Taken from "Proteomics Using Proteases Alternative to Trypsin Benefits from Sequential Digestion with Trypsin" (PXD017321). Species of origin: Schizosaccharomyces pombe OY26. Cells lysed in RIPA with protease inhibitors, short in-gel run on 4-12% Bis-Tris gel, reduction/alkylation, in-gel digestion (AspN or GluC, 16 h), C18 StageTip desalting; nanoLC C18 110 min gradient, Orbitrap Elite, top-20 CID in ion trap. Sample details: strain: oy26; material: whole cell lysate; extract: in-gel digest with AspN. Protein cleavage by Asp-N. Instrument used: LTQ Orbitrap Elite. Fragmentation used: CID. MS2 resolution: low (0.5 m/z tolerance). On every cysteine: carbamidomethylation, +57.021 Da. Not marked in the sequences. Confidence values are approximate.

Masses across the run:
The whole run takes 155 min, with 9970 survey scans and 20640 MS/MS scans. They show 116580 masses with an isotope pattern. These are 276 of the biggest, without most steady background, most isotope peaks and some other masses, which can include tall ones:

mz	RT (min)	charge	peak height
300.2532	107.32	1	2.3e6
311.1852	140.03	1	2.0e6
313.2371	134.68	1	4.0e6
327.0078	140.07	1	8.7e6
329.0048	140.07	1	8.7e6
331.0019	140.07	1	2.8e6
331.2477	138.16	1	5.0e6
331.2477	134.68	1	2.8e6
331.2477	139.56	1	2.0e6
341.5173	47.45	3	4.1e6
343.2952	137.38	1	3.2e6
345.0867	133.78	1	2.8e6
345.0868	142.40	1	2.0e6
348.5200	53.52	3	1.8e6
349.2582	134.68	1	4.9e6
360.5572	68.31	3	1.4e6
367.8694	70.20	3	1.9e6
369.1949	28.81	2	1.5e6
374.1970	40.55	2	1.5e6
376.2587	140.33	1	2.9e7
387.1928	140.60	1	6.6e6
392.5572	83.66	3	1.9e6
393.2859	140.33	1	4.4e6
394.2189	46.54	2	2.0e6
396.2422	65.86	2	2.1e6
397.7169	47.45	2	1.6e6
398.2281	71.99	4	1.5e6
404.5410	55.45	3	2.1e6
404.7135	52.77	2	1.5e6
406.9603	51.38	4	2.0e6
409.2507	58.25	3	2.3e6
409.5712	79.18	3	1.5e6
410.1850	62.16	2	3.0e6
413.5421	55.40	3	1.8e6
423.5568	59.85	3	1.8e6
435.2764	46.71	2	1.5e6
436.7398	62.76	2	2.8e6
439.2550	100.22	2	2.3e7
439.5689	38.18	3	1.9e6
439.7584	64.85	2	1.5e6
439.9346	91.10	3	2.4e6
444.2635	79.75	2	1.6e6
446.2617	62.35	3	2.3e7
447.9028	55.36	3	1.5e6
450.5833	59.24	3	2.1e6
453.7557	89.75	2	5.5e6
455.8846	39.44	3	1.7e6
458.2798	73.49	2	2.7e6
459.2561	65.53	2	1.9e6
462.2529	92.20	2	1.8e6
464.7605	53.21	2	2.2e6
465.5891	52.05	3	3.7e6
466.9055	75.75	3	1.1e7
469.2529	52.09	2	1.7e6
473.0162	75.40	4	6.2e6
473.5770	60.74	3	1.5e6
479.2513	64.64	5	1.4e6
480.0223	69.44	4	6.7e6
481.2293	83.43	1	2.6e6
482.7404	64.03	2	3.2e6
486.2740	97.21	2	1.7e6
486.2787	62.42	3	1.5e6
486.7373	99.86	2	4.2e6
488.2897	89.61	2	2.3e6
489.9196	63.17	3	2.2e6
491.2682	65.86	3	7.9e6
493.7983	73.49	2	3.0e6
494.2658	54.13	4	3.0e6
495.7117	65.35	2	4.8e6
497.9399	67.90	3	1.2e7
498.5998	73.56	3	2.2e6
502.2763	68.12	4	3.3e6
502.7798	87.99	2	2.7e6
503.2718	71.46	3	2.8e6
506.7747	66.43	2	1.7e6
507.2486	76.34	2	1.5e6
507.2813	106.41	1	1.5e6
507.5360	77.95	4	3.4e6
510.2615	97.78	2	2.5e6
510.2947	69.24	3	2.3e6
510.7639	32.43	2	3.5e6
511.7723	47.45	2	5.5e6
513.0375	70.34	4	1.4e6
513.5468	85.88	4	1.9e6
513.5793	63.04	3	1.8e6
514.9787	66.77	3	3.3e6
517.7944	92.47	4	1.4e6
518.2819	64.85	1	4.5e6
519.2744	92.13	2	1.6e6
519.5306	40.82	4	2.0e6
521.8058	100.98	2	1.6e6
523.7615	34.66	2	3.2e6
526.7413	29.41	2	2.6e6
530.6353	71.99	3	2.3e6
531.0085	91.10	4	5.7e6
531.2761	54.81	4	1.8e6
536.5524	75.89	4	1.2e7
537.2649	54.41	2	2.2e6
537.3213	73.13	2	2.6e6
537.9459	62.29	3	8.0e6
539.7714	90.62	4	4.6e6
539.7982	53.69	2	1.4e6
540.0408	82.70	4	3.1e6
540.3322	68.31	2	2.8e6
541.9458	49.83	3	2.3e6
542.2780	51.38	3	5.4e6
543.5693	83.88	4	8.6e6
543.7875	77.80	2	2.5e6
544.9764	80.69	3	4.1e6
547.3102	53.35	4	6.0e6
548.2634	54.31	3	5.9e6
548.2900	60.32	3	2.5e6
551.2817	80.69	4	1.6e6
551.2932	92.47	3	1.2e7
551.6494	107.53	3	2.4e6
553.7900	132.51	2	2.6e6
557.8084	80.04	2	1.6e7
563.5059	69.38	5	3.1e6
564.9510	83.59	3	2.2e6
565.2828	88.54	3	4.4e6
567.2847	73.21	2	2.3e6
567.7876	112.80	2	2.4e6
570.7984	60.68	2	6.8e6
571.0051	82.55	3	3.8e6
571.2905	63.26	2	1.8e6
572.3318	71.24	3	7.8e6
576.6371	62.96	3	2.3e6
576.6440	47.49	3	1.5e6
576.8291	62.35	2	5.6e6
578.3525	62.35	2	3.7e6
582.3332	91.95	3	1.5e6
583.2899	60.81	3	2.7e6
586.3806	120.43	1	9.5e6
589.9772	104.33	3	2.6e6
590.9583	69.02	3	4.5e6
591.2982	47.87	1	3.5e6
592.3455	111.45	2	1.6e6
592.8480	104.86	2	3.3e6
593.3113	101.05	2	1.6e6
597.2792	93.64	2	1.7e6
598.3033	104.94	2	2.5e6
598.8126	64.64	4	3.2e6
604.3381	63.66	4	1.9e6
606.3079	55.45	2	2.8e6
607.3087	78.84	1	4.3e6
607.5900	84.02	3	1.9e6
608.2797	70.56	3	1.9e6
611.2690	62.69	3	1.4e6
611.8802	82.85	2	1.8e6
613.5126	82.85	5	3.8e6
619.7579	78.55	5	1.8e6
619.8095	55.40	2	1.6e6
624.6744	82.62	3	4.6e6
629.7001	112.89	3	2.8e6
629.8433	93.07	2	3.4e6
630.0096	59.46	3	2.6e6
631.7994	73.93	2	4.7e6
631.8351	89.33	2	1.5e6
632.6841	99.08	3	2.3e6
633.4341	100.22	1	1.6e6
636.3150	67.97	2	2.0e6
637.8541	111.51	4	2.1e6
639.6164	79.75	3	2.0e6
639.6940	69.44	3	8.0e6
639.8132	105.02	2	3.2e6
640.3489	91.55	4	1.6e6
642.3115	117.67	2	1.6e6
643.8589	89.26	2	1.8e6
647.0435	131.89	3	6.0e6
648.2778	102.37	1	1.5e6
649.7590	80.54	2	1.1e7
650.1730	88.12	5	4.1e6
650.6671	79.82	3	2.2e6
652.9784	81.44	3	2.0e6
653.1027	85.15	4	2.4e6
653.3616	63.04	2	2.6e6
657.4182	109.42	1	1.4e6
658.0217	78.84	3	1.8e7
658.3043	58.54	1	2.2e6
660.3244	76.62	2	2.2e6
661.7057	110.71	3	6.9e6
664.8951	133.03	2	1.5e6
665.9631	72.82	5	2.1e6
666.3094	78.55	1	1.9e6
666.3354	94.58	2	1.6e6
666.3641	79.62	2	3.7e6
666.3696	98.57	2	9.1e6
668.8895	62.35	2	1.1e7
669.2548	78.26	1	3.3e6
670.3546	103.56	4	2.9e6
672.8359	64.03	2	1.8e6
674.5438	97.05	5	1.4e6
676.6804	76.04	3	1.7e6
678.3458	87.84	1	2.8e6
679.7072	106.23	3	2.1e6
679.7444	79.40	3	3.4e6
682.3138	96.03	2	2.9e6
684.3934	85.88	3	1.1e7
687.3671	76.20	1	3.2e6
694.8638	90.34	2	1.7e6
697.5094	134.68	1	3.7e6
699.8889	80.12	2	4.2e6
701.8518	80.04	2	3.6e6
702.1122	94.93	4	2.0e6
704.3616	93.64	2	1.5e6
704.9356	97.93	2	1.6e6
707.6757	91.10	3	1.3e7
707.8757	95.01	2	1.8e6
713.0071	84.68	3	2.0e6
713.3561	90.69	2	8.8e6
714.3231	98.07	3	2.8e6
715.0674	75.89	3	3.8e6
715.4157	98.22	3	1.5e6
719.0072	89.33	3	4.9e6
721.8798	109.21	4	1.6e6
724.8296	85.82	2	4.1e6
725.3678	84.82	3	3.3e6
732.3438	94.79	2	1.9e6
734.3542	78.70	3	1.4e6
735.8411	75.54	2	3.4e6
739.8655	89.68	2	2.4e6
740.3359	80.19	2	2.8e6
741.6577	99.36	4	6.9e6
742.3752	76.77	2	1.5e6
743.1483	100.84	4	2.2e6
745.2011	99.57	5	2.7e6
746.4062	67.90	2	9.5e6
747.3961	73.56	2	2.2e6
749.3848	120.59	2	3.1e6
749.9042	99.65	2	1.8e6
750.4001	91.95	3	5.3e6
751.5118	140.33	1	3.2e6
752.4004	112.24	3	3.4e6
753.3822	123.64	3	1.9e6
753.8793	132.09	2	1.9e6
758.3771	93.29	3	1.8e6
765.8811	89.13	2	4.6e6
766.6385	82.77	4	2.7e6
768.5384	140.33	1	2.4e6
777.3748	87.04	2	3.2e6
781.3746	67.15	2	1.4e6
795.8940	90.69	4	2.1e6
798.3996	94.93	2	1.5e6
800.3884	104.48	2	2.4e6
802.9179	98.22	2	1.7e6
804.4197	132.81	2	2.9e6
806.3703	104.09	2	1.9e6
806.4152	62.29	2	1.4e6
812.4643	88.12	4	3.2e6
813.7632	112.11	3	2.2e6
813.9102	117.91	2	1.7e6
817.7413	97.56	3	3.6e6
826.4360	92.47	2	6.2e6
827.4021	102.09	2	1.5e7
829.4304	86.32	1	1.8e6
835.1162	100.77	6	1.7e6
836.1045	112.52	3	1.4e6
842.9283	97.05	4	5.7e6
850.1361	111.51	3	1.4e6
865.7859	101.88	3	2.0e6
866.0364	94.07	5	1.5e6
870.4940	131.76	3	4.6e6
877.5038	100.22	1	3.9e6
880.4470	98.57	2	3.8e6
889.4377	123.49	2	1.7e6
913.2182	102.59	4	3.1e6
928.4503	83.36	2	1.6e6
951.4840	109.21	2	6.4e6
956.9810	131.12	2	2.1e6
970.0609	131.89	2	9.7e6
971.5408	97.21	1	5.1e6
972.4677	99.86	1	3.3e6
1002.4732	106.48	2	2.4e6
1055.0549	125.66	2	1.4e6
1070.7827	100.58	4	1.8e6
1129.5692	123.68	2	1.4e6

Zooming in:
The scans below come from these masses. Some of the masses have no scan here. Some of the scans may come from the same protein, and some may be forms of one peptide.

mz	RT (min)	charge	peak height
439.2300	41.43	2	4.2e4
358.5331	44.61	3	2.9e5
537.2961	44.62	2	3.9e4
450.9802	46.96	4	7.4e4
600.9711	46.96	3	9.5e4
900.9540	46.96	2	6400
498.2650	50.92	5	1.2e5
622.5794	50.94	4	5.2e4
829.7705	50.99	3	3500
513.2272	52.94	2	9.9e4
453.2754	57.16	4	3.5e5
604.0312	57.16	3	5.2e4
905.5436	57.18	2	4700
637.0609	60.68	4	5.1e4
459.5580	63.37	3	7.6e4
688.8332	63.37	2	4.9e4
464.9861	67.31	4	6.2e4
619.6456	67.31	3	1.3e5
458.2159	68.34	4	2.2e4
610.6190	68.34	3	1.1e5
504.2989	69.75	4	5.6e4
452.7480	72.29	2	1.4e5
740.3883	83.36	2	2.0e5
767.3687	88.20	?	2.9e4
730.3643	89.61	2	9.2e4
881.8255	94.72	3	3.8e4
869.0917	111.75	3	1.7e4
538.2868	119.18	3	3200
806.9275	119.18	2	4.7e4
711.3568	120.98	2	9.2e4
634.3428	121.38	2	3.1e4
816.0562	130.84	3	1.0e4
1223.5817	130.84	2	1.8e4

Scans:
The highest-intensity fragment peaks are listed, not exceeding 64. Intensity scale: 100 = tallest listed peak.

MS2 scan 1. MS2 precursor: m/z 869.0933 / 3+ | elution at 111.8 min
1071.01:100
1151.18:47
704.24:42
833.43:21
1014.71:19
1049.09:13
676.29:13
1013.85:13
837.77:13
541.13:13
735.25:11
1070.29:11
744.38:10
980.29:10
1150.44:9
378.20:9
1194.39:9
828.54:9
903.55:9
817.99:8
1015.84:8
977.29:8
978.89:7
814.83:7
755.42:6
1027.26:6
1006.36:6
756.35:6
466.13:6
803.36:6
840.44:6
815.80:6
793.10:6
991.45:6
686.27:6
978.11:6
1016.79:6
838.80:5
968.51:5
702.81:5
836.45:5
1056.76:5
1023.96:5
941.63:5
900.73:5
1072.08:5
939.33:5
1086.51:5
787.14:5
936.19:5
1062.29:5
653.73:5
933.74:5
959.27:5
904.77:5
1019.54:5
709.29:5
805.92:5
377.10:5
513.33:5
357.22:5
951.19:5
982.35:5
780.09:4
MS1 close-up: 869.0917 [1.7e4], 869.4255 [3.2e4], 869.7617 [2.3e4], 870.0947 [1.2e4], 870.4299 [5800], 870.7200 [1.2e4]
Proposed sequence: DITFFKSEGVAGYAAAIERICSEA
Estimated confidence: 90%
What each peak is:
  466.13 y4
  735.25 y6
  936.19 b18++
  968.51 b8
  991.45 y19++
  1013.85 b19++
  1071.01 b20++
  1150.44 b21++
  1194.39 b22++

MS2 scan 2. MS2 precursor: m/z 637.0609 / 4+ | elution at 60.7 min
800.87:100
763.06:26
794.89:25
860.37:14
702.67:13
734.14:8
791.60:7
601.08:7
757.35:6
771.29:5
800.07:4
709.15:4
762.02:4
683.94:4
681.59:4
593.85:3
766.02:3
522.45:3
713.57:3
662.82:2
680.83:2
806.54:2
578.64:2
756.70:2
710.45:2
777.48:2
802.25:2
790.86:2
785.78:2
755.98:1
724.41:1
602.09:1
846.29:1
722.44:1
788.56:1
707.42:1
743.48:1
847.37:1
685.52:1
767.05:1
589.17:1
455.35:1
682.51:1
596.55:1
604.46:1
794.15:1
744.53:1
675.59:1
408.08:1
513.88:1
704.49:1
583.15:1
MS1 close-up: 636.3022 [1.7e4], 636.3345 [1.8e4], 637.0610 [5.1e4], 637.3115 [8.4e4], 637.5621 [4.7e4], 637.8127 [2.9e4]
Proposed sequence: DFYYRDGGEQHVNHPKAIASLQ
Estimated confidence: 99%
What each peak is:
  734.14 b12++ or b19+++
  763.06 b20+++
  791.60 b13++
  800.87 b21+++
  860.37 b6

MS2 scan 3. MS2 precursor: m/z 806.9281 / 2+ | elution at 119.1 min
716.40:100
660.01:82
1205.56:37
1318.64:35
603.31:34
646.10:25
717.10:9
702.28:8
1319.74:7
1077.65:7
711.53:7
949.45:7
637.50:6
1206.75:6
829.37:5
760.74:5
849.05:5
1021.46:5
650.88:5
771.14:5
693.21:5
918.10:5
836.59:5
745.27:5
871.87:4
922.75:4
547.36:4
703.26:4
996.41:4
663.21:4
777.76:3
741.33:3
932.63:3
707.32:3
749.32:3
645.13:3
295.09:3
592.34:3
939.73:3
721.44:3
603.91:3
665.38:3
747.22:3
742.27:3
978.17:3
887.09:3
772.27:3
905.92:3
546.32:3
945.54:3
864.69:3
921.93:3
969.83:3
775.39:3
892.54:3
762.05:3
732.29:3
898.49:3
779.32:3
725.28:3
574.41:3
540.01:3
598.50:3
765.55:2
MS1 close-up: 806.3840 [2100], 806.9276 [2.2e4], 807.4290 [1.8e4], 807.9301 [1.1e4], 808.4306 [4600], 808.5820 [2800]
Proposed sequence: DIYSIEDLKQLIY
Estimated confidence: 99%
What each peak is:
  295.09 y2
  574.41 b5-H2O
  592.34 b5
  603.31 b10++
  646.10 y5-H2O
  660.01 b11++
  716.40 b12++
  721.44 b6
  892.54 y7
  949.45 b8
  1021.46 y8
  1077.65 b9
  1205.56 b10
  1206.75 b10 isotope
  1318.64 b11
  1319.74 b11 isotope

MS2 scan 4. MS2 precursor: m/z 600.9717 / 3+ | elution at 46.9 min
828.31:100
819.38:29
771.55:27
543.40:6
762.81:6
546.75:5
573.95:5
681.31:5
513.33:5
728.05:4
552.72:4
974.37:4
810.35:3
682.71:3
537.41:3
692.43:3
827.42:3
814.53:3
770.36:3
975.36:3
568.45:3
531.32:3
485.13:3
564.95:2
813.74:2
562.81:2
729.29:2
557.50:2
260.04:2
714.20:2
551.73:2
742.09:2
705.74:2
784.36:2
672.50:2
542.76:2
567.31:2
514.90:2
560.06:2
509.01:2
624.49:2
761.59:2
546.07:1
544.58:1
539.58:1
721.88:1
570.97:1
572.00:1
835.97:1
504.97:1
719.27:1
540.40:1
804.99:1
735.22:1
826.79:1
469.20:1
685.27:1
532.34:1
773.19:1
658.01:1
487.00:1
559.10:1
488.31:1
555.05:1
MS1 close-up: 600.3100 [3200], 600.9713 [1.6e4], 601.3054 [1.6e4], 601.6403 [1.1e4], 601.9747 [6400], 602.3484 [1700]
Proposed sequence: DGGEQHVNHPKAIASLQ
Estimated confidence: 99%
What each peak is:
  260.04 y2
  513.33 y5-H2O
  531.32 y5
  532.34 y5 isotope
  692.43 b13++
  728.05 b14++
  771.55 b15++
  827.42 y8
  828.31 b16++
  974.37 b9
  975.36 b9 isotope

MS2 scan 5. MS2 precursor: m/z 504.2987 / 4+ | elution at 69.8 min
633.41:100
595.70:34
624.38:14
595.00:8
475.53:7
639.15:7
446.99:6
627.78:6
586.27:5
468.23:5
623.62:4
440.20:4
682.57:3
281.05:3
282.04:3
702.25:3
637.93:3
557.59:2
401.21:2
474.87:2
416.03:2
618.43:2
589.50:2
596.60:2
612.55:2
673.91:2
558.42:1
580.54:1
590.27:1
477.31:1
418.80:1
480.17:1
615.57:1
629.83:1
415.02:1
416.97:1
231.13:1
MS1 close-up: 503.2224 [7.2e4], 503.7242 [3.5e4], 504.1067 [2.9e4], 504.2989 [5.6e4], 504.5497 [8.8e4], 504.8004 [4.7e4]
Proposed sequence: DRIVQKGRLYPGRMLLV
Estimated confidence: 99%
What each peak is:
  474.87 y8++
  475.53 y4
  595.70 b15+++
  633.41 b16+++
  637.93 y11++
  702.25 y12++

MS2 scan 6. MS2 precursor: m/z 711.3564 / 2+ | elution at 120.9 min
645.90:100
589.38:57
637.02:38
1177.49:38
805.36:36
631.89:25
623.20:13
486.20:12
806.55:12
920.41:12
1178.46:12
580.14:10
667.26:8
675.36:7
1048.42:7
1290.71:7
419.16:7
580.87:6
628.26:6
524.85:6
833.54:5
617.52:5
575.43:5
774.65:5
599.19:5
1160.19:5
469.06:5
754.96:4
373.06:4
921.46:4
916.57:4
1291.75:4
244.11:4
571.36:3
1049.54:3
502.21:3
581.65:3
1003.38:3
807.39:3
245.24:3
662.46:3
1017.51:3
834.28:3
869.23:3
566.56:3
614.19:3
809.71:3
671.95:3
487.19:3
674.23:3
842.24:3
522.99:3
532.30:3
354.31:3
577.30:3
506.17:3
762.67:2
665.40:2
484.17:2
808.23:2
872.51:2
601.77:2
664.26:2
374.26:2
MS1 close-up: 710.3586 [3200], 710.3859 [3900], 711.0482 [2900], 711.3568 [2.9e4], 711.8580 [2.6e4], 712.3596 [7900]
Proposed sequence: DFRSWLDQELI
Estimated confidence: 99%
What each peak is:
  419.16 b3
  484.17 y4-H2O
  502.21 y4
  506.17 b4
  580.14 y9++ or b9-H2O++
  589.38 b9++
  599.19 y5-H2O
  637.02 b10-H2O++
  645.90 b10++
  664.26 a5
  674.23 b5-H2O
  805.36 b6
  806.55 b6 isotope
  916.57 y7
  920.41 b7
  921.46 b7 isotope
  1048.42 b8
  1049.54 b8 isotope
  1177.49 b9
  1178.46 b9 isotope
  1290.71 b10
  1291.75 b10 isotope

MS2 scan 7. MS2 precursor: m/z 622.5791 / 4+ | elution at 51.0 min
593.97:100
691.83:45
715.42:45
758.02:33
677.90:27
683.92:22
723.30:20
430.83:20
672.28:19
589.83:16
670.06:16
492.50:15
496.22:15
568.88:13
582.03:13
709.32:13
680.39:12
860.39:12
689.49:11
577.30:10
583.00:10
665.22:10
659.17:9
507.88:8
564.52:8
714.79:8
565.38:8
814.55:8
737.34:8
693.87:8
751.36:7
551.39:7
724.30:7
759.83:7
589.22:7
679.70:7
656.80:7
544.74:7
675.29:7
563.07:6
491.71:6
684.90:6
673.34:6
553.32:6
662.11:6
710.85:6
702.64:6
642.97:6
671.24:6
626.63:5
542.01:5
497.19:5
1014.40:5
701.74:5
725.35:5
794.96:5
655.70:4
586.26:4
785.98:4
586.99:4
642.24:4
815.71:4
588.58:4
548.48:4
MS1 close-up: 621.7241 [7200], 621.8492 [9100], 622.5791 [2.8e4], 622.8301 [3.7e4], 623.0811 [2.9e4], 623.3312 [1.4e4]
Proposed sequence: DTKEGRIVDDKELKHNIASRY
Estimated confidence: 99%
What each peak is:
  430.83 y7++
  496.22 y4
  497.19 y4 isotope
  507.88 b9++
  672.28 y17+++
  693.87 b12++
  715.42 y18+++
  723.30 y6
  724.30 y6 isotope
  737.34 y12++
  758.02 y19+++
  794.96 y13++
  814.55 b14++
  860.39 y7
  1014.40 b9

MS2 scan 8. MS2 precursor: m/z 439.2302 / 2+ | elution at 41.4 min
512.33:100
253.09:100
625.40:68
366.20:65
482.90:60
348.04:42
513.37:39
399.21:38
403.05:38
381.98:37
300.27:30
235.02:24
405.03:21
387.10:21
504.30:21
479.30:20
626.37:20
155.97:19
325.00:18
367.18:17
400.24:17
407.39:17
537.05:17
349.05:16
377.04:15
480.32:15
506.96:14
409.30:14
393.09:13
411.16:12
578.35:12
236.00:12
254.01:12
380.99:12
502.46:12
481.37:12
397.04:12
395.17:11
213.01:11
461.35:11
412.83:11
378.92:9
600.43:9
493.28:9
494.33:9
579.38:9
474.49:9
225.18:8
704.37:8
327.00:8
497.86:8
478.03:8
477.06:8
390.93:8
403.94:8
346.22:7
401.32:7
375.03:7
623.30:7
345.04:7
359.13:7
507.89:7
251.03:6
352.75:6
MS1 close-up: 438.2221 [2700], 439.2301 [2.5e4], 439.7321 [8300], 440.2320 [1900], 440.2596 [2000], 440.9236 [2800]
Proposed sequence: DHILVSGH
Estimated confidence: 99%
What each peak is:
  155.97 y1
  213.01 y2
  225.18 a2
  235.02 b2-H2O
  253.09 b2
  300.27 y3
  366.20 b3
  367.18 b3 isotope
  381.98 y7++
  399.21 y4
  461.35 b4-H2O
  479.30 b4
  512.33 y5
  513.37 y5 isotope
  578.35 b5
  625.40 y6
  626.37 y6 isotope
  704.37 b7-H2O

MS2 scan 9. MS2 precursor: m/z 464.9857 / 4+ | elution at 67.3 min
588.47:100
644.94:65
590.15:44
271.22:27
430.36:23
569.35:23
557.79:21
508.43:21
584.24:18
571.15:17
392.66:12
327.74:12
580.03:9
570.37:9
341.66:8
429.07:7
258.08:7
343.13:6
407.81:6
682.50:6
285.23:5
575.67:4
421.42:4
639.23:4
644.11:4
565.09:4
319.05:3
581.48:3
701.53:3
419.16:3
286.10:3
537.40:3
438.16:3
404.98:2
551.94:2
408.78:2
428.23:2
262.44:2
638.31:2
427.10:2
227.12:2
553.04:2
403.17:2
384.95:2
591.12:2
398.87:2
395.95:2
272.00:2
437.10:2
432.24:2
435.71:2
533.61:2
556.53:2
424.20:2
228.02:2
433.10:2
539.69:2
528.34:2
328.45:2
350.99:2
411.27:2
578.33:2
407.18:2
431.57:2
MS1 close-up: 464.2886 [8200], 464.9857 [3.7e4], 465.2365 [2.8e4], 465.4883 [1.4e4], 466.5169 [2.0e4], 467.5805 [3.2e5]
Proposed sequence: DARLLLCNMTHRGATGA
Estimated confidence: 99%
What each peak is:
  319.05 y4
  341.66 b6++
  343.13 b3
  392.66 y11+++
  430.36 y12+++
  508.43 y10++
  557.79 y15+++
  569.35 b5
  570.37 b5 isotope
  571.15 b15+++
  588.47 y11++
  590.15 b16+++
  644.94 y12++
  682.50 b6
  701.53 y13++

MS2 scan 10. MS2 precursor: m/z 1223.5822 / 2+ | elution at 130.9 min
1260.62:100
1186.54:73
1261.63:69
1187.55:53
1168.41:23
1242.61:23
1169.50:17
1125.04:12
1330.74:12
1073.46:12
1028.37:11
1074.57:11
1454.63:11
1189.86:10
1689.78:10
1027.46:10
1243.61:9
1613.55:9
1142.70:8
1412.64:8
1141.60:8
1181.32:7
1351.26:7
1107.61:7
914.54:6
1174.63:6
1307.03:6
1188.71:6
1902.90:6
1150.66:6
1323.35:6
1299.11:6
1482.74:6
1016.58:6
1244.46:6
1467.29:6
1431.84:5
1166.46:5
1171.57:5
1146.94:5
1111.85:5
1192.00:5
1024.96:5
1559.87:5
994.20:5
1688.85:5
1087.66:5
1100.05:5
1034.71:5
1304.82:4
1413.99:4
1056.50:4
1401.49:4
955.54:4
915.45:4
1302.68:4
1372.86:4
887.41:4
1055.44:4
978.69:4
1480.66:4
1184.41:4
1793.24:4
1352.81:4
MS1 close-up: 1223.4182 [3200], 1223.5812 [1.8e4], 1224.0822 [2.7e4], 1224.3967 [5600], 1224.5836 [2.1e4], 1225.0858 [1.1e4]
Proposed sequence: DEAEVTLEEGIPSVVECEIINT
Estimated confidence: 90%
What each peak is:
  887.41 b8
  1016.58 b9
  1055.44 b10-H2O
  1073.46 b10
  1168.41 b11-H2O
  1169.50 b11-H2O isotope
  1186.54 b11
  1187.55 b11 isotope
  1242.61 y11-H2O
  1243.61 y11-H2O isotope
  1260.62 y11
  1261.63 y11 isotope
  1412.64 y13-H2O
  1559.87 y14
  1688.85 y15
  1902.90 y17

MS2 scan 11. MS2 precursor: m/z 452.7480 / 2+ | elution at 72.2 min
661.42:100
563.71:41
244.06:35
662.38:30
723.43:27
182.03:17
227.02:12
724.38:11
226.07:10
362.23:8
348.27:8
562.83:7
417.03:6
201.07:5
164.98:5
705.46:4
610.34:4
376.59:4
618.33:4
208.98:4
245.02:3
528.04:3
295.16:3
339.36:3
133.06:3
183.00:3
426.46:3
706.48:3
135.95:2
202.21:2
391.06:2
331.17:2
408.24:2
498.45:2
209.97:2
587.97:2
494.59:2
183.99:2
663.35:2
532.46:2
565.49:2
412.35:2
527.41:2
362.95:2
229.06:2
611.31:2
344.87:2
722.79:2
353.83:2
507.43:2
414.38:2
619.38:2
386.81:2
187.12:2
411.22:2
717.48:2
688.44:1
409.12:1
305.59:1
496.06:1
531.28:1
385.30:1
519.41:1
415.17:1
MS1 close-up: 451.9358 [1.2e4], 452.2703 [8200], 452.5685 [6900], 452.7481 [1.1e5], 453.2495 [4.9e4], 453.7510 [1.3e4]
Proposed sequence: DQPRLLY
Estimated confidence: 98%
What each peak is:
  182.03 y1
  226.07 b2-H2O
  227.02 b2-NH3
  244.06 b2
  295.16 y2
  331.17 y5++
  362.23 b6++
  408.24 y3
  610.34 b5
  611.31 b5 isotope
  661.42 y5
  662.38 y5 isotope
  705.46 b6-H2O
  723.43 b6
  724.38 b6 isotope

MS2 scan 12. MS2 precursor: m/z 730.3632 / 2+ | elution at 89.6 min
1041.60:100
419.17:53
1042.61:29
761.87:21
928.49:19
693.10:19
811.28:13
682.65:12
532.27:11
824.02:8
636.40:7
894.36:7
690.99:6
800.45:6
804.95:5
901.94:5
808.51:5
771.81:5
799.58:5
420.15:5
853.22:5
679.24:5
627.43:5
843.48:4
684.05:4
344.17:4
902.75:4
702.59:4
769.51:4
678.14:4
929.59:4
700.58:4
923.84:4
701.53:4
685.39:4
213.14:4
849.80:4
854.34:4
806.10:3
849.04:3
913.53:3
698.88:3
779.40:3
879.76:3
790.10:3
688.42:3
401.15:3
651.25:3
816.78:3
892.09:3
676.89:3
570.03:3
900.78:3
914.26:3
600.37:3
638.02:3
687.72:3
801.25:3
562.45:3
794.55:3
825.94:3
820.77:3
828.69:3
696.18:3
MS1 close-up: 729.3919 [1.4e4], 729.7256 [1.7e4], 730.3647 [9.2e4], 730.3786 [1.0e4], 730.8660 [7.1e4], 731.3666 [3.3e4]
Proposed sequence: DQSIRSLQIPDMG
Estimated confidence: 99%
What each peak is:
  401.15 y4-H2O
  419.17 y4
  420.15 y4 isotope
  532.27 y5
  600.37 b5
  693.10 b12++
  800.45 b7
  801.25 b7 isotope
  843.48 y8-NH3
  928.49 b8
  929.59 b8 isotope
  1041.60 b9
  1042.61 b9 isotope

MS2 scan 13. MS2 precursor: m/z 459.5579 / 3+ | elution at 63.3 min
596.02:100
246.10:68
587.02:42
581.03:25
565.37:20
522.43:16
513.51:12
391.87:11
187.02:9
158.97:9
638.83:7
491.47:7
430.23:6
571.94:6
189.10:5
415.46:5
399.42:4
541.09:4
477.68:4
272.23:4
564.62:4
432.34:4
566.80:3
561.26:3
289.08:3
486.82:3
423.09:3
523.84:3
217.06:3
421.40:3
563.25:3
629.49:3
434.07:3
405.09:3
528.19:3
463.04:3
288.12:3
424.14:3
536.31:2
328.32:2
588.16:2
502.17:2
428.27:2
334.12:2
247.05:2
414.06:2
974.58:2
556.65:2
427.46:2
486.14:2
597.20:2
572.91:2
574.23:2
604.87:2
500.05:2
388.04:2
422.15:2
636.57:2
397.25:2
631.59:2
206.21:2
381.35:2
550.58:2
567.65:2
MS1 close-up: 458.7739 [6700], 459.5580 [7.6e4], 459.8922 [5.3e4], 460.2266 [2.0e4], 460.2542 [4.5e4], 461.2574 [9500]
Proposed sequence: DAFALHERGYPT
Estimated confidence: 99%
What each peak is:
  158.97 a2
  187.02 b2
  217.06 y2
  328.32 b6++
  334.12 b3
  391.87 y10-H2O+++ or y10-NH3+++
  405.09 b4
  430.23 y7++
  486.82 y8++
  513.51 y9-H2O++
  522.43 y9++
  581.03 b10++
  587.02 y10-H2O++
  596.02 y10++
  629.49 b11++

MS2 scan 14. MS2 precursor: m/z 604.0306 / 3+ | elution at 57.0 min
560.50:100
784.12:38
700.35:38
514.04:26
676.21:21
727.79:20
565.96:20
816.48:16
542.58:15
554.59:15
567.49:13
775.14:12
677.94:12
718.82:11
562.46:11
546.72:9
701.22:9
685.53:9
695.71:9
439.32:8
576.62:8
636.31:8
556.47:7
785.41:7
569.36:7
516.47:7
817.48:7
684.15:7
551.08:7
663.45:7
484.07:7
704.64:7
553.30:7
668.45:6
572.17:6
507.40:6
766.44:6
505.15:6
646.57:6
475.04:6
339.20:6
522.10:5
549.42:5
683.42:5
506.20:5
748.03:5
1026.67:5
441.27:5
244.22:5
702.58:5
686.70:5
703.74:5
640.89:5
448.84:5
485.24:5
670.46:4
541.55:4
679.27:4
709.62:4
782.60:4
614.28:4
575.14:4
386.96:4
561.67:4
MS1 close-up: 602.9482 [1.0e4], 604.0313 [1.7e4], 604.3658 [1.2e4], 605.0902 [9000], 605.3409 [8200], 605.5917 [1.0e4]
Proposed sequence: DKLKVAEPINNKSKLL
Estimated confidence: 99%
What each peak is:
  244.22 b2
  339.20 b3-H2O
  441.27 b8++
  514.04 y9++
  554.59 b10++ or b15-H2O+++
  560.50 b15+++
  565.96 y15+++
  567.49 b5-NH3
  663.45 y12++
  676.21 b12++
  685.53 y6-NH3
  686.70 y6-NH3 isotope
  702.58 y6
  727.79 y13++
  766.44 b7-H2O
  784.12 y14++
  816.48 y7
  817.48 y7 isotope
  1026.67 y9

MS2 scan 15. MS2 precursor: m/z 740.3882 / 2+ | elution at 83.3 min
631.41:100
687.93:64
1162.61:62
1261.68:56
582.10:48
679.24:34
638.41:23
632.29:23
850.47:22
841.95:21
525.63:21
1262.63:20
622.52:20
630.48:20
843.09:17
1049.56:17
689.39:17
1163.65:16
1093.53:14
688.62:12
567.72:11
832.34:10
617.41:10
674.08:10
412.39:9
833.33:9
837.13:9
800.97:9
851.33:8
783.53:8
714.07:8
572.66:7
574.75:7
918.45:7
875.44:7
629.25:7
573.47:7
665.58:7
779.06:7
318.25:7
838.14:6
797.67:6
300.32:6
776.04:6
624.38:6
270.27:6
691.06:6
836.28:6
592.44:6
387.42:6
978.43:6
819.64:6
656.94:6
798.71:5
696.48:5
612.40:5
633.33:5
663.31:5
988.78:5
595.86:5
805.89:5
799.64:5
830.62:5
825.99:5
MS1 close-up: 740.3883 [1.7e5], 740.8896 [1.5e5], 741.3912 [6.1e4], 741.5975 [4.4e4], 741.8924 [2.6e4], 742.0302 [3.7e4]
Proposed sequence: DTAVNEGYKAIVLS
Estimated confidence: 99%
What each peak is:
  270.27 b3-H2O
  300.32 y3-H2O
  318.25 y3
  582.10 b11++
  630.48 y6
  631.41 b12++
  674.08 y13-H2O++
  687.93 b13++
  832.34 b8-H2O
  850.47 y8 or b8
  978.43 b9
  1049.56 b10
  1093.53 y10
  1162.61 b11
  1163.65 b11 isotope
  1261.68 b12
  1262.63 b12 isotope

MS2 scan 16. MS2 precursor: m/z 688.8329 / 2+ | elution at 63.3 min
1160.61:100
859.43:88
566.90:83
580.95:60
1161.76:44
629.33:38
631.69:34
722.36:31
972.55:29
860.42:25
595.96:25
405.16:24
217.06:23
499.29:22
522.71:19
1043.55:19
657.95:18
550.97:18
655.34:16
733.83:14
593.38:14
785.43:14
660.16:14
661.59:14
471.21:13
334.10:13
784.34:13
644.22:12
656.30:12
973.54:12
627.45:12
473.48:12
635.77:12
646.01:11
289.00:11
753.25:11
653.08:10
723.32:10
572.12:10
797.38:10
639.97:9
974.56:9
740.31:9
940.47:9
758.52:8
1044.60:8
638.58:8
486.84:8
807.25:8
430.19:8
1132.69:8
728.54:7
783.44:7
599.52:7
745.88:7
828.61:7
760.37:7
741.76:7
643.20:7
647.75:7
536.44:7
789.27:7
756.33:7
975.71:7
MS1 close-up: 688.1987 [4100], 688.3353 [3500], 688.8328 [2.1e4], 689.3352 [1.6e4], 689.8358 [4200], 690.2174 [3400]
Same neutral mass as scan 13, in a different charge state and at about the same time. Recurring here: scan 13's b3, b4, b10++, b11++, y2, y7++, y8++ and y10++.
Proposed sequence: DAFALHERGYPT
Estimated confidence: 99%
What each peak is:
  217.06 y2
  334.10 b3
  405.16 b4
  430.19 y7++
  486.84 y8++
  499.29 b9++
  580.95 b10++
  593.38 y5
  595.96 y10++
  629.33 b11++
  631.69 y11++
  655.34 b6
  722.36 y6
  723.32 y6 isotope
  756.33 a7
  784.34 b7
  859.43 y7
  860.42 y7 isotope
  940.47 b8
  972.55 y8
  973.54 y8 isotope
  1043.55 y9
  1044.60 y9 isotope
  1132.69 a10
  1160.61 b10
  1161.76 b10 isotope

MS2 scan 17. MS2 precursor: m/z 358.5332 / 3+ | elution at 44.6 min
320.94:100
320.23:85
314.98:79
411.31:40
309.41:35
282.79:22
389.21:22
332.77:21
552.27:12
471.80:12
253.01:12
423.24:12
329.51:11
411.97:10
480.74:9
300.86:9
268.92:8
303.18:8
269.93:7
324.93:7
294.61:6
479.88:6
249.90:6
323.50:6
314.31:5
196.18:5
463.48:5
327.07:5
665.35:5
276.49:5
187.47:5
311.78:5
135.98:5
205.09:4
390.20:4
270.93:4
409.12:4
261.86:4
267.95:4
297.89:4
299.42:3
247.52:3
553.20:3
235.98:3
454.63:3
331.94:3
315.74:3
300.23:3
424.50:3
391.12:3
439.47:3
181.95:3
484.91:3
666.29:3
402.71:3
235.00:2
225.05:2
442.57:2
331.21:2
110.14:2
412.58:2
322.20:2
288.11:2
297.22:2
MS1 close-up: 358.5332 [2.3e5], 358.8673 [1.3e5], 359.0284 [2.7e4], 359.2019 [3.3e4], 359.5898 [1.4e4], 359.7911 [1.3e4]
Proposed sequence: DHRLYTRL
Estimated confidence: 99%
What each peak is:
  110.14 immonium H
  135.98 immonium Y
  225.05 a2
  253.01 b2
  288.11 y2
  314.98 b7+++
  320.23 y7+++
  389.21 y3
  390.20 y3 isotope
  409.12 b3
  411.31 y6++
  471.80 b7++
  552.27 y4
  553.20 y4 isotope
  665.35 y5
  666.29 y5 isotope

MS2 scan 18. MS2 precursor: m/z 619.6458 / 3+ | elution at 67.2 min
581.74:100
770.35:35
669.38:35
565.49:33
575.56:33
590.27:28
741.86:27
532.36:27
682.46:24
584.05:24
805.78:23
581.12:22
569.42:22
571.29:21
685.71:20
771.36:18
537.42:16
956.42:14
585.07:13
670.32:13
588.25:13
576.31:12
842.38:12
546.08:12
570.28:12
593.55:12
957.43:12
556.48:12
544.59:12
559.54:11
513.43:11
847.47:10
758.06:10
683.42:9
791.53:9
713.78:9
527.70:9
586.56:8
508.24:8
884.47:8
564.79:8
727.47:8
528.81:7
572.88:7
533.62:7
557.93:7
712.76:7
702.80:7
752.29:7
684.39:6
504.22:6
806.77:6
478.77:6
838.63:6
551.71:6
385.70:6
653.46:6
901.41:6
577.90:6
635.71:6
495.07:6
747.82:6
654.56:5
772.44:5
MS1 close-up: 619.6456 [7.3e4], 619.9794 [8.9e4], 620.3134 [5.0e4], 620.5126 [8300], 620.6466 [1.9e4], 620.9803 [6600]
Same neutral mass as scan 9, at another charge and at about the same time. Recurring here: scan 9's b5, b6, y10++ and y11++.
Proposed sequence: DARLLLCNMTHRGATGA
Estimated confidence: 99%
What each peak is:
  385.70 y8++
  478.77 b8++
  508.24 y10++
  532.36 y6
  544.59 b9++
  569.42 b5
  581.74 y16+++
  588.25 y11++
  669.38 y7
  670.32 y7 isotope
  682.46 b6
  683.42 b6 isotope
  741.86 b12++
  758.06 y14++
  770.35 y8
  771.36 y8 isotope
  805.78 b14++
  901.41 y9

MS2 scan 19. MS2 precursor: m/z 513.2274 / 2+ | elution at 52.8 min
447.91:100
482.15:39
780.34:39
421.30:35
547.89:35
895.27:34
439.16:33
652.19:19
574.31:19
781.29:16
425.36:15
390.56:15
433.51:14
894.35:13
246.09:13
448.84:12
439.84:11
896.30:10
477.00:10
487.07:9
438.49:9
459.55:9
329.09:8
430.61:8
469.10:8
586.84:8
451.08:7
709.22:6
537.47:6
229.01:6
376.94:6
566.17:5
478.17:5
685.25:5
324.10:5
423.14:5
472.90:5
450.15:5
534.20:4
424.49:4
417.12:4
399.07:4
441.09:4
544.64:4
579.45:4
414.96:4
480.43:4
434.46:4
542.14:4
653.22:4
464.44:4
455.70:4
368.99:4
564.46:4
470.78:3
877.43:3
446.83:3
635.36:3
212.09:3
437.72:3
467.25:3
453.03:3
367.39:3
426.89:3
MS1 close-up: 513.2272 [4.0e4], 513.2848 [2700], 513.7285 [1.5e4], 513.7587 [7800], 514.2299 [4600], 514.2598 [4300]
Proposed sequence: DGRYCGANL
Estimated confidence: 99%
What each peak is:
  246.09 y2
  329.09 b3
  390.56 b7++
  447.91 b8++
  455.70 y8++
  534.20 y5
  652.19 b5
  653.22 b5 isotope
  709.22 b6
  780.34 b7
  781.29 b7 isotope
  894.35 b8

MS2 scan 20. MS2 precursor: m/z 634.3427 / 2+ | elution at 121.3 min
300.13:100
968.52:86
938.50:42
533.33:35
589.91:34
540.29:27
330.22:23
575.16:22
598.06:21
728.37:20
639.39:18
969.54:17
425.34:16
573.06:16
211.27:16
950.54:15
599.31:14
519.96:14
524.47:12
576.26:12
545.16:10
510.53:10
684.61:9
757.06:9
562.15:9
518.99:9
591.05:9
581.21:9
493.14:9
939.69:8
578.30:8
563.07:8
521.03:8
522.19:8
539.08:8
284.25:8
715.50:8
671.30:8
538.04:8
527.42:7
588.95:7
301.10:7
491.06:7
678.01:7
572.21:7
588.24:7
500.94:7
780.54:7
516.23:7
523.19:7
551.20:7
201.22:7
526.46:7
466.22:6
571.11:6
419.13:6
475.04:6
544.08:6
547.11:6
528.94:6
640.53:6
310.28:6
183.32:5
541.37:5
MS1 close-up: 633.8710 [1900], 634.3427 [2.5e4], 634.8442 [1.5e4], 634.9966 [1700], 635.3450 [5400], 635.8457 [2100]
Proposed sequence: DLTPIVDDVPLA
Estimated confidence: 90%
What each peak is:
  201.22 a2
  300.13 y3
  330.22 b3
  540.29 b5
  541.37 b5 isotope
  639.39 b6
  640.53 b6 isotope
  728.37 y7
  938.50 y9
  939.69 y9 isotope
  950.54 b9-H2O
  968.52 b9
  969.54 b9 isotope

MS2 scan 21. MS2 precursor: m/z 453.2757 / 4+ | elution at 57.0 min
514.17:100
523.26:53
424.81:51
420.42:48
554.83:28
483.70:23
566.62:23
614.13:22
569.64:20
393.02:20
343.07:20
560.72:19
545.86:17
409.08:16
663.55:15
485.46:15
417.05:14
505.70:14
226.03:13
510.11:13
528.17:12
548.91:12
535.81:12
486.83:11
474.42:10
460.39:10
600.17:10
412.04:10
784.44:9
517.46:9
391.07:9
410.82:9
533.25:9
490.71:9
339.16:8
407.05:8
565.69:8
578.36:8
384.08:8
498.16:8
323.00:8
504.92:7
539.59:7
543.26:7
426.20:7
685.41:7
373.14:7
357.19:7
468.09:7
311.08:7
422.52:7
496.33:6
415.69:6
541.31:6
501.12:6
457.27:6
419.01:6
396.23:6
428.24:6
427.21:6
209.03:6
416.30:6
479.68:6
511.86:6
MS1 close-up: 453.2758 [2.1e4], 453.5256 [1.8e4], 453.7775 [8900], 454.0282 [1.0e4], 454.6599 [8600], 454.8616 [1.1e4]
Proposed sequence: DKLKVAEPINNKSKLL
Estimated confidence: 99%
What each peak is:
  226.03 b2-H2O
  339.16 b3-H2O
  357.19 b3
  373.14 y3
  393.02 b7++
  460.39 y4
  485.46 b4 or y13+++
  514.17 y9++
  523.26 y14+++
  554.83 b10++
  578.36 y10++
  614.13 y11++
  663.55 y12++
  685.41 y6-NH3
  784.44 b7

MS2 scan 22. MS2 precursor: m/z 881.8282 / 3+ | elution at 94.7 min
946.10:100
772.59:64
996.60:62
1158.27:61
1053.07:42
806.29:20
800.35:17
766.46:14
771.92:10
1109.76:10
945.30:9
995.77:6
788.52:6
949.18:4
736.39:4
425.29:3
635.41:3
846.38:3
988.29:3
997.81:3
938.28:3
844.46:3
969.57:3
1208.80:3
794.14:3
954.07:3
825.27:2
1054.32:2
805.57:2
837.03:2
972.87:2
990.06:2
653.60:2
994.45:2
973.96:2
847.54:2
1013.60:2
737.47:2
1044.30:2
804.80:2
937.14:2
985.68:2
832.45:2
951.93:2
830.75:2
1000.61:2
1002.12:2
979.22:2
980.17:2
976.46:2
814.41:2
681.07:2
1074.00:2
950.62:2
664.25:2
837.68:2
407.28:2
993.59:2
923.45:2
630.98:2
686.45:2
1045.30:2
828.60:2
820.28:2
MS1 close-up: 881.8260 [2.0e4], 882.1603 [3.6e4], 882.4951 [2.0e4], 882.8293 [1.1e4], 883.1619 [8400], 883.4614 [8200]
Proposed sequence: DLTPLLTPAFTLRPGAATYNVRKQ
Estimated confidence: 70%
What each peak is:
  635.41 b6-H2O
  736.39 b7-H2O
  766.46 y21-H2O+++ or y21-NH3+++
  772.59 y21+++
  806.29 y22+++
  945.30 y17++
  1000.61 b19++
  1053.07 y19++

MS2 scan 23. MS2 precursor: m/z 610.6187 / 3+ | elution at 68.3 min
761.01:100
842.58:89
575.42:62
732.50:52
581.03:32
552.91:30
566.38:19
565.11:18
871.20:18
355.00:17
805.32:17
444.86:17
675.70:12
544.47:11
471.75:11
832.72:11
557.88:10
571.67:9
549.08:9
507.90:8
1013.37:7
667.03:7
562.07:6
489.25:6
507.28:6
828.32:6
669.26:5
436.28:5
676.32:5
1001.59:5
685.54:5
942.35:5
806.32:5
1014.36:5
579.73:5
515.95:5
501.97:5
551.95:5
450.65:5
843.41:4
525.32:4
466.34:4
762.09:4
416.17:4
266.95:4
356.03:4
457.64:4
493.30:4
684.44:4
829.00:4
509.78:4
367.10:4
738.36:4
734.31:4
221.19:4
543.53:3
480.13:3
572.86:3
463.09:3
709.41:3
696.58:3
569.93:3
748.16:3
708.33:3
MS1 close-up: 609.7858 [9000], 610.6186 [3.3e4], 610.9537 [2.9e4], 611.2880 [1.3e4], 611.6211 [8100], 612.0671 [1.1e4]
Proposed sequence: DAREVHHMCTLLGYGA
Estimated confidence: 99%
What each peak is:
  355.00 b6++
  367.10 y4
  552.91 y10-H2O++
  566.38 y15-H2O+++
  575.42 y6-H2O
  581.03 b15+++
  675.70 b11++
  708.33 b6
  732.50 b12++
  761.01 b13++
  842.58 b14++
  871.20 b15++

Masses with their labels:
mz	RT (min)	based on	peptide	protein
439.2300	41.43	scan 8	DHILVSGH	glt1
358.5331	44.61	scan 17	DHRLYTRL	glt1
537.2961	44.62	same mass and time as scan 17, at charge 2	DHRLYTRL	glt1
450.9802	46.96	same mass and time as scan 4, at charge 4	DGGEQHVNHPKAIASLQ	glt1
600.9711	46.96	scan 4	DGGEQHVNHPKAIASLQ	glt1
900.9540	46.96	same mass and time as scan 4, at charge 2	DGGEQHVNHPKAIASLQ	glt1
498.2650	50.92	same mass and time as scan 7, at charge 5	DTKEGRIVDDKELKHNIASRY	glt1
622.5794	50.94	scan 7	DTKEGRIVDDKELKHNIASRY	glt1
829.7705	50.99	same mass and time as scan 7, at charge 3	DTKEGRIVDDKELKHNIASRY	glt1
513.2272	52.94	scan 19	DGRYCGANL	glt1
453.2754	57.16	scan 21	DKLKVAEPINNKSKLL	glt1
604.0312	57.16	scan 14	DKLKVAEPINNKSKLL	glt1
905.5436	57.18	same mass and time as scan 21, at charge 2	DKLKVAEPINNKSKLL	glt1
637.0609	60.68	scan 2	DFYYRDGGEQHVNHPKAIASLQ	glt1
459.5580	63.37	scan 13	DAFALHERGYPT	glt1
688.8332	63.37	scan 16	DAFALHERGYPT	glt1
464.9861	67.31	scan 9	DARLLLCNMTHRGATGA	glt1
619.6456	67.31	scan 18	DARLLLCNMTHRGATGA	glt1
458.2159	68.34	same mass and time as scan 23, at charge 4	DAREVHHMCTLLGYGA	glt1
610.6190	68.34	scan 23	DAREVHHMCTLLGYGA	glt1
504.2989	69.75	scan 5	DRIVQKGRLYPGRMLLV	glt1
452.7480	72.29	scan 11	DQPRLLY	glt1
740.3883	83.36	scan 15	DTAVNEGYKAIVLS	glt1
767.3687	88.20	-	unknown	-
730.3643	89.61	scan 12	DQSIRSLQIPDMG	glt1
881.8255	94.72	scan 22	DLTPLLTPAFTLRPGAATYNVRKQ (uncertain)	glt1, if the peptide is right
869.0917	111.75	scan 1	DITFFKSEGVAGYAAAIERICSEA	glt1
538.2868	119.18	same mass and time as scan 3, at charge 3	DIYSIEDLKQLIY	glt1
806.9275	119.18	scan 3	DIYSIEDLKQLIY	glt1
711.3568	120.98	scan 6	DFRSWLDQELI	glt1
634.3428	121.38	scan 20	DLTPIVDDVPLA	glt1
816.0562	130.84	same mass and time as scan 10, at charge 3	DEAEVTLEEGIPSVVECEIINT	glt1
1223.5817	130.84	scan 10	DEAEVTLEEGIPSVVECEIINT	glt1

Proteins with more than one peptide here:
- Scans 1, 2, 3, 4, 5, 6, 7, 8, 9, 10, 11, 12, 13, 14, 15, 16, 17, 18, 19, 20, 21 and 23: 19 peptides of Glutamate synthase [NADH] (glt1, Q9C102). These scans cover residues 88-104, 410-418, 450-498, 514-525, 569-575, 653-690, 731-746, 841-887, 1063-1075, 1109-1116, 1256-1271, 1296-1303 and 1309-1330 of its 2111 residues. Scan 22 may belong here too.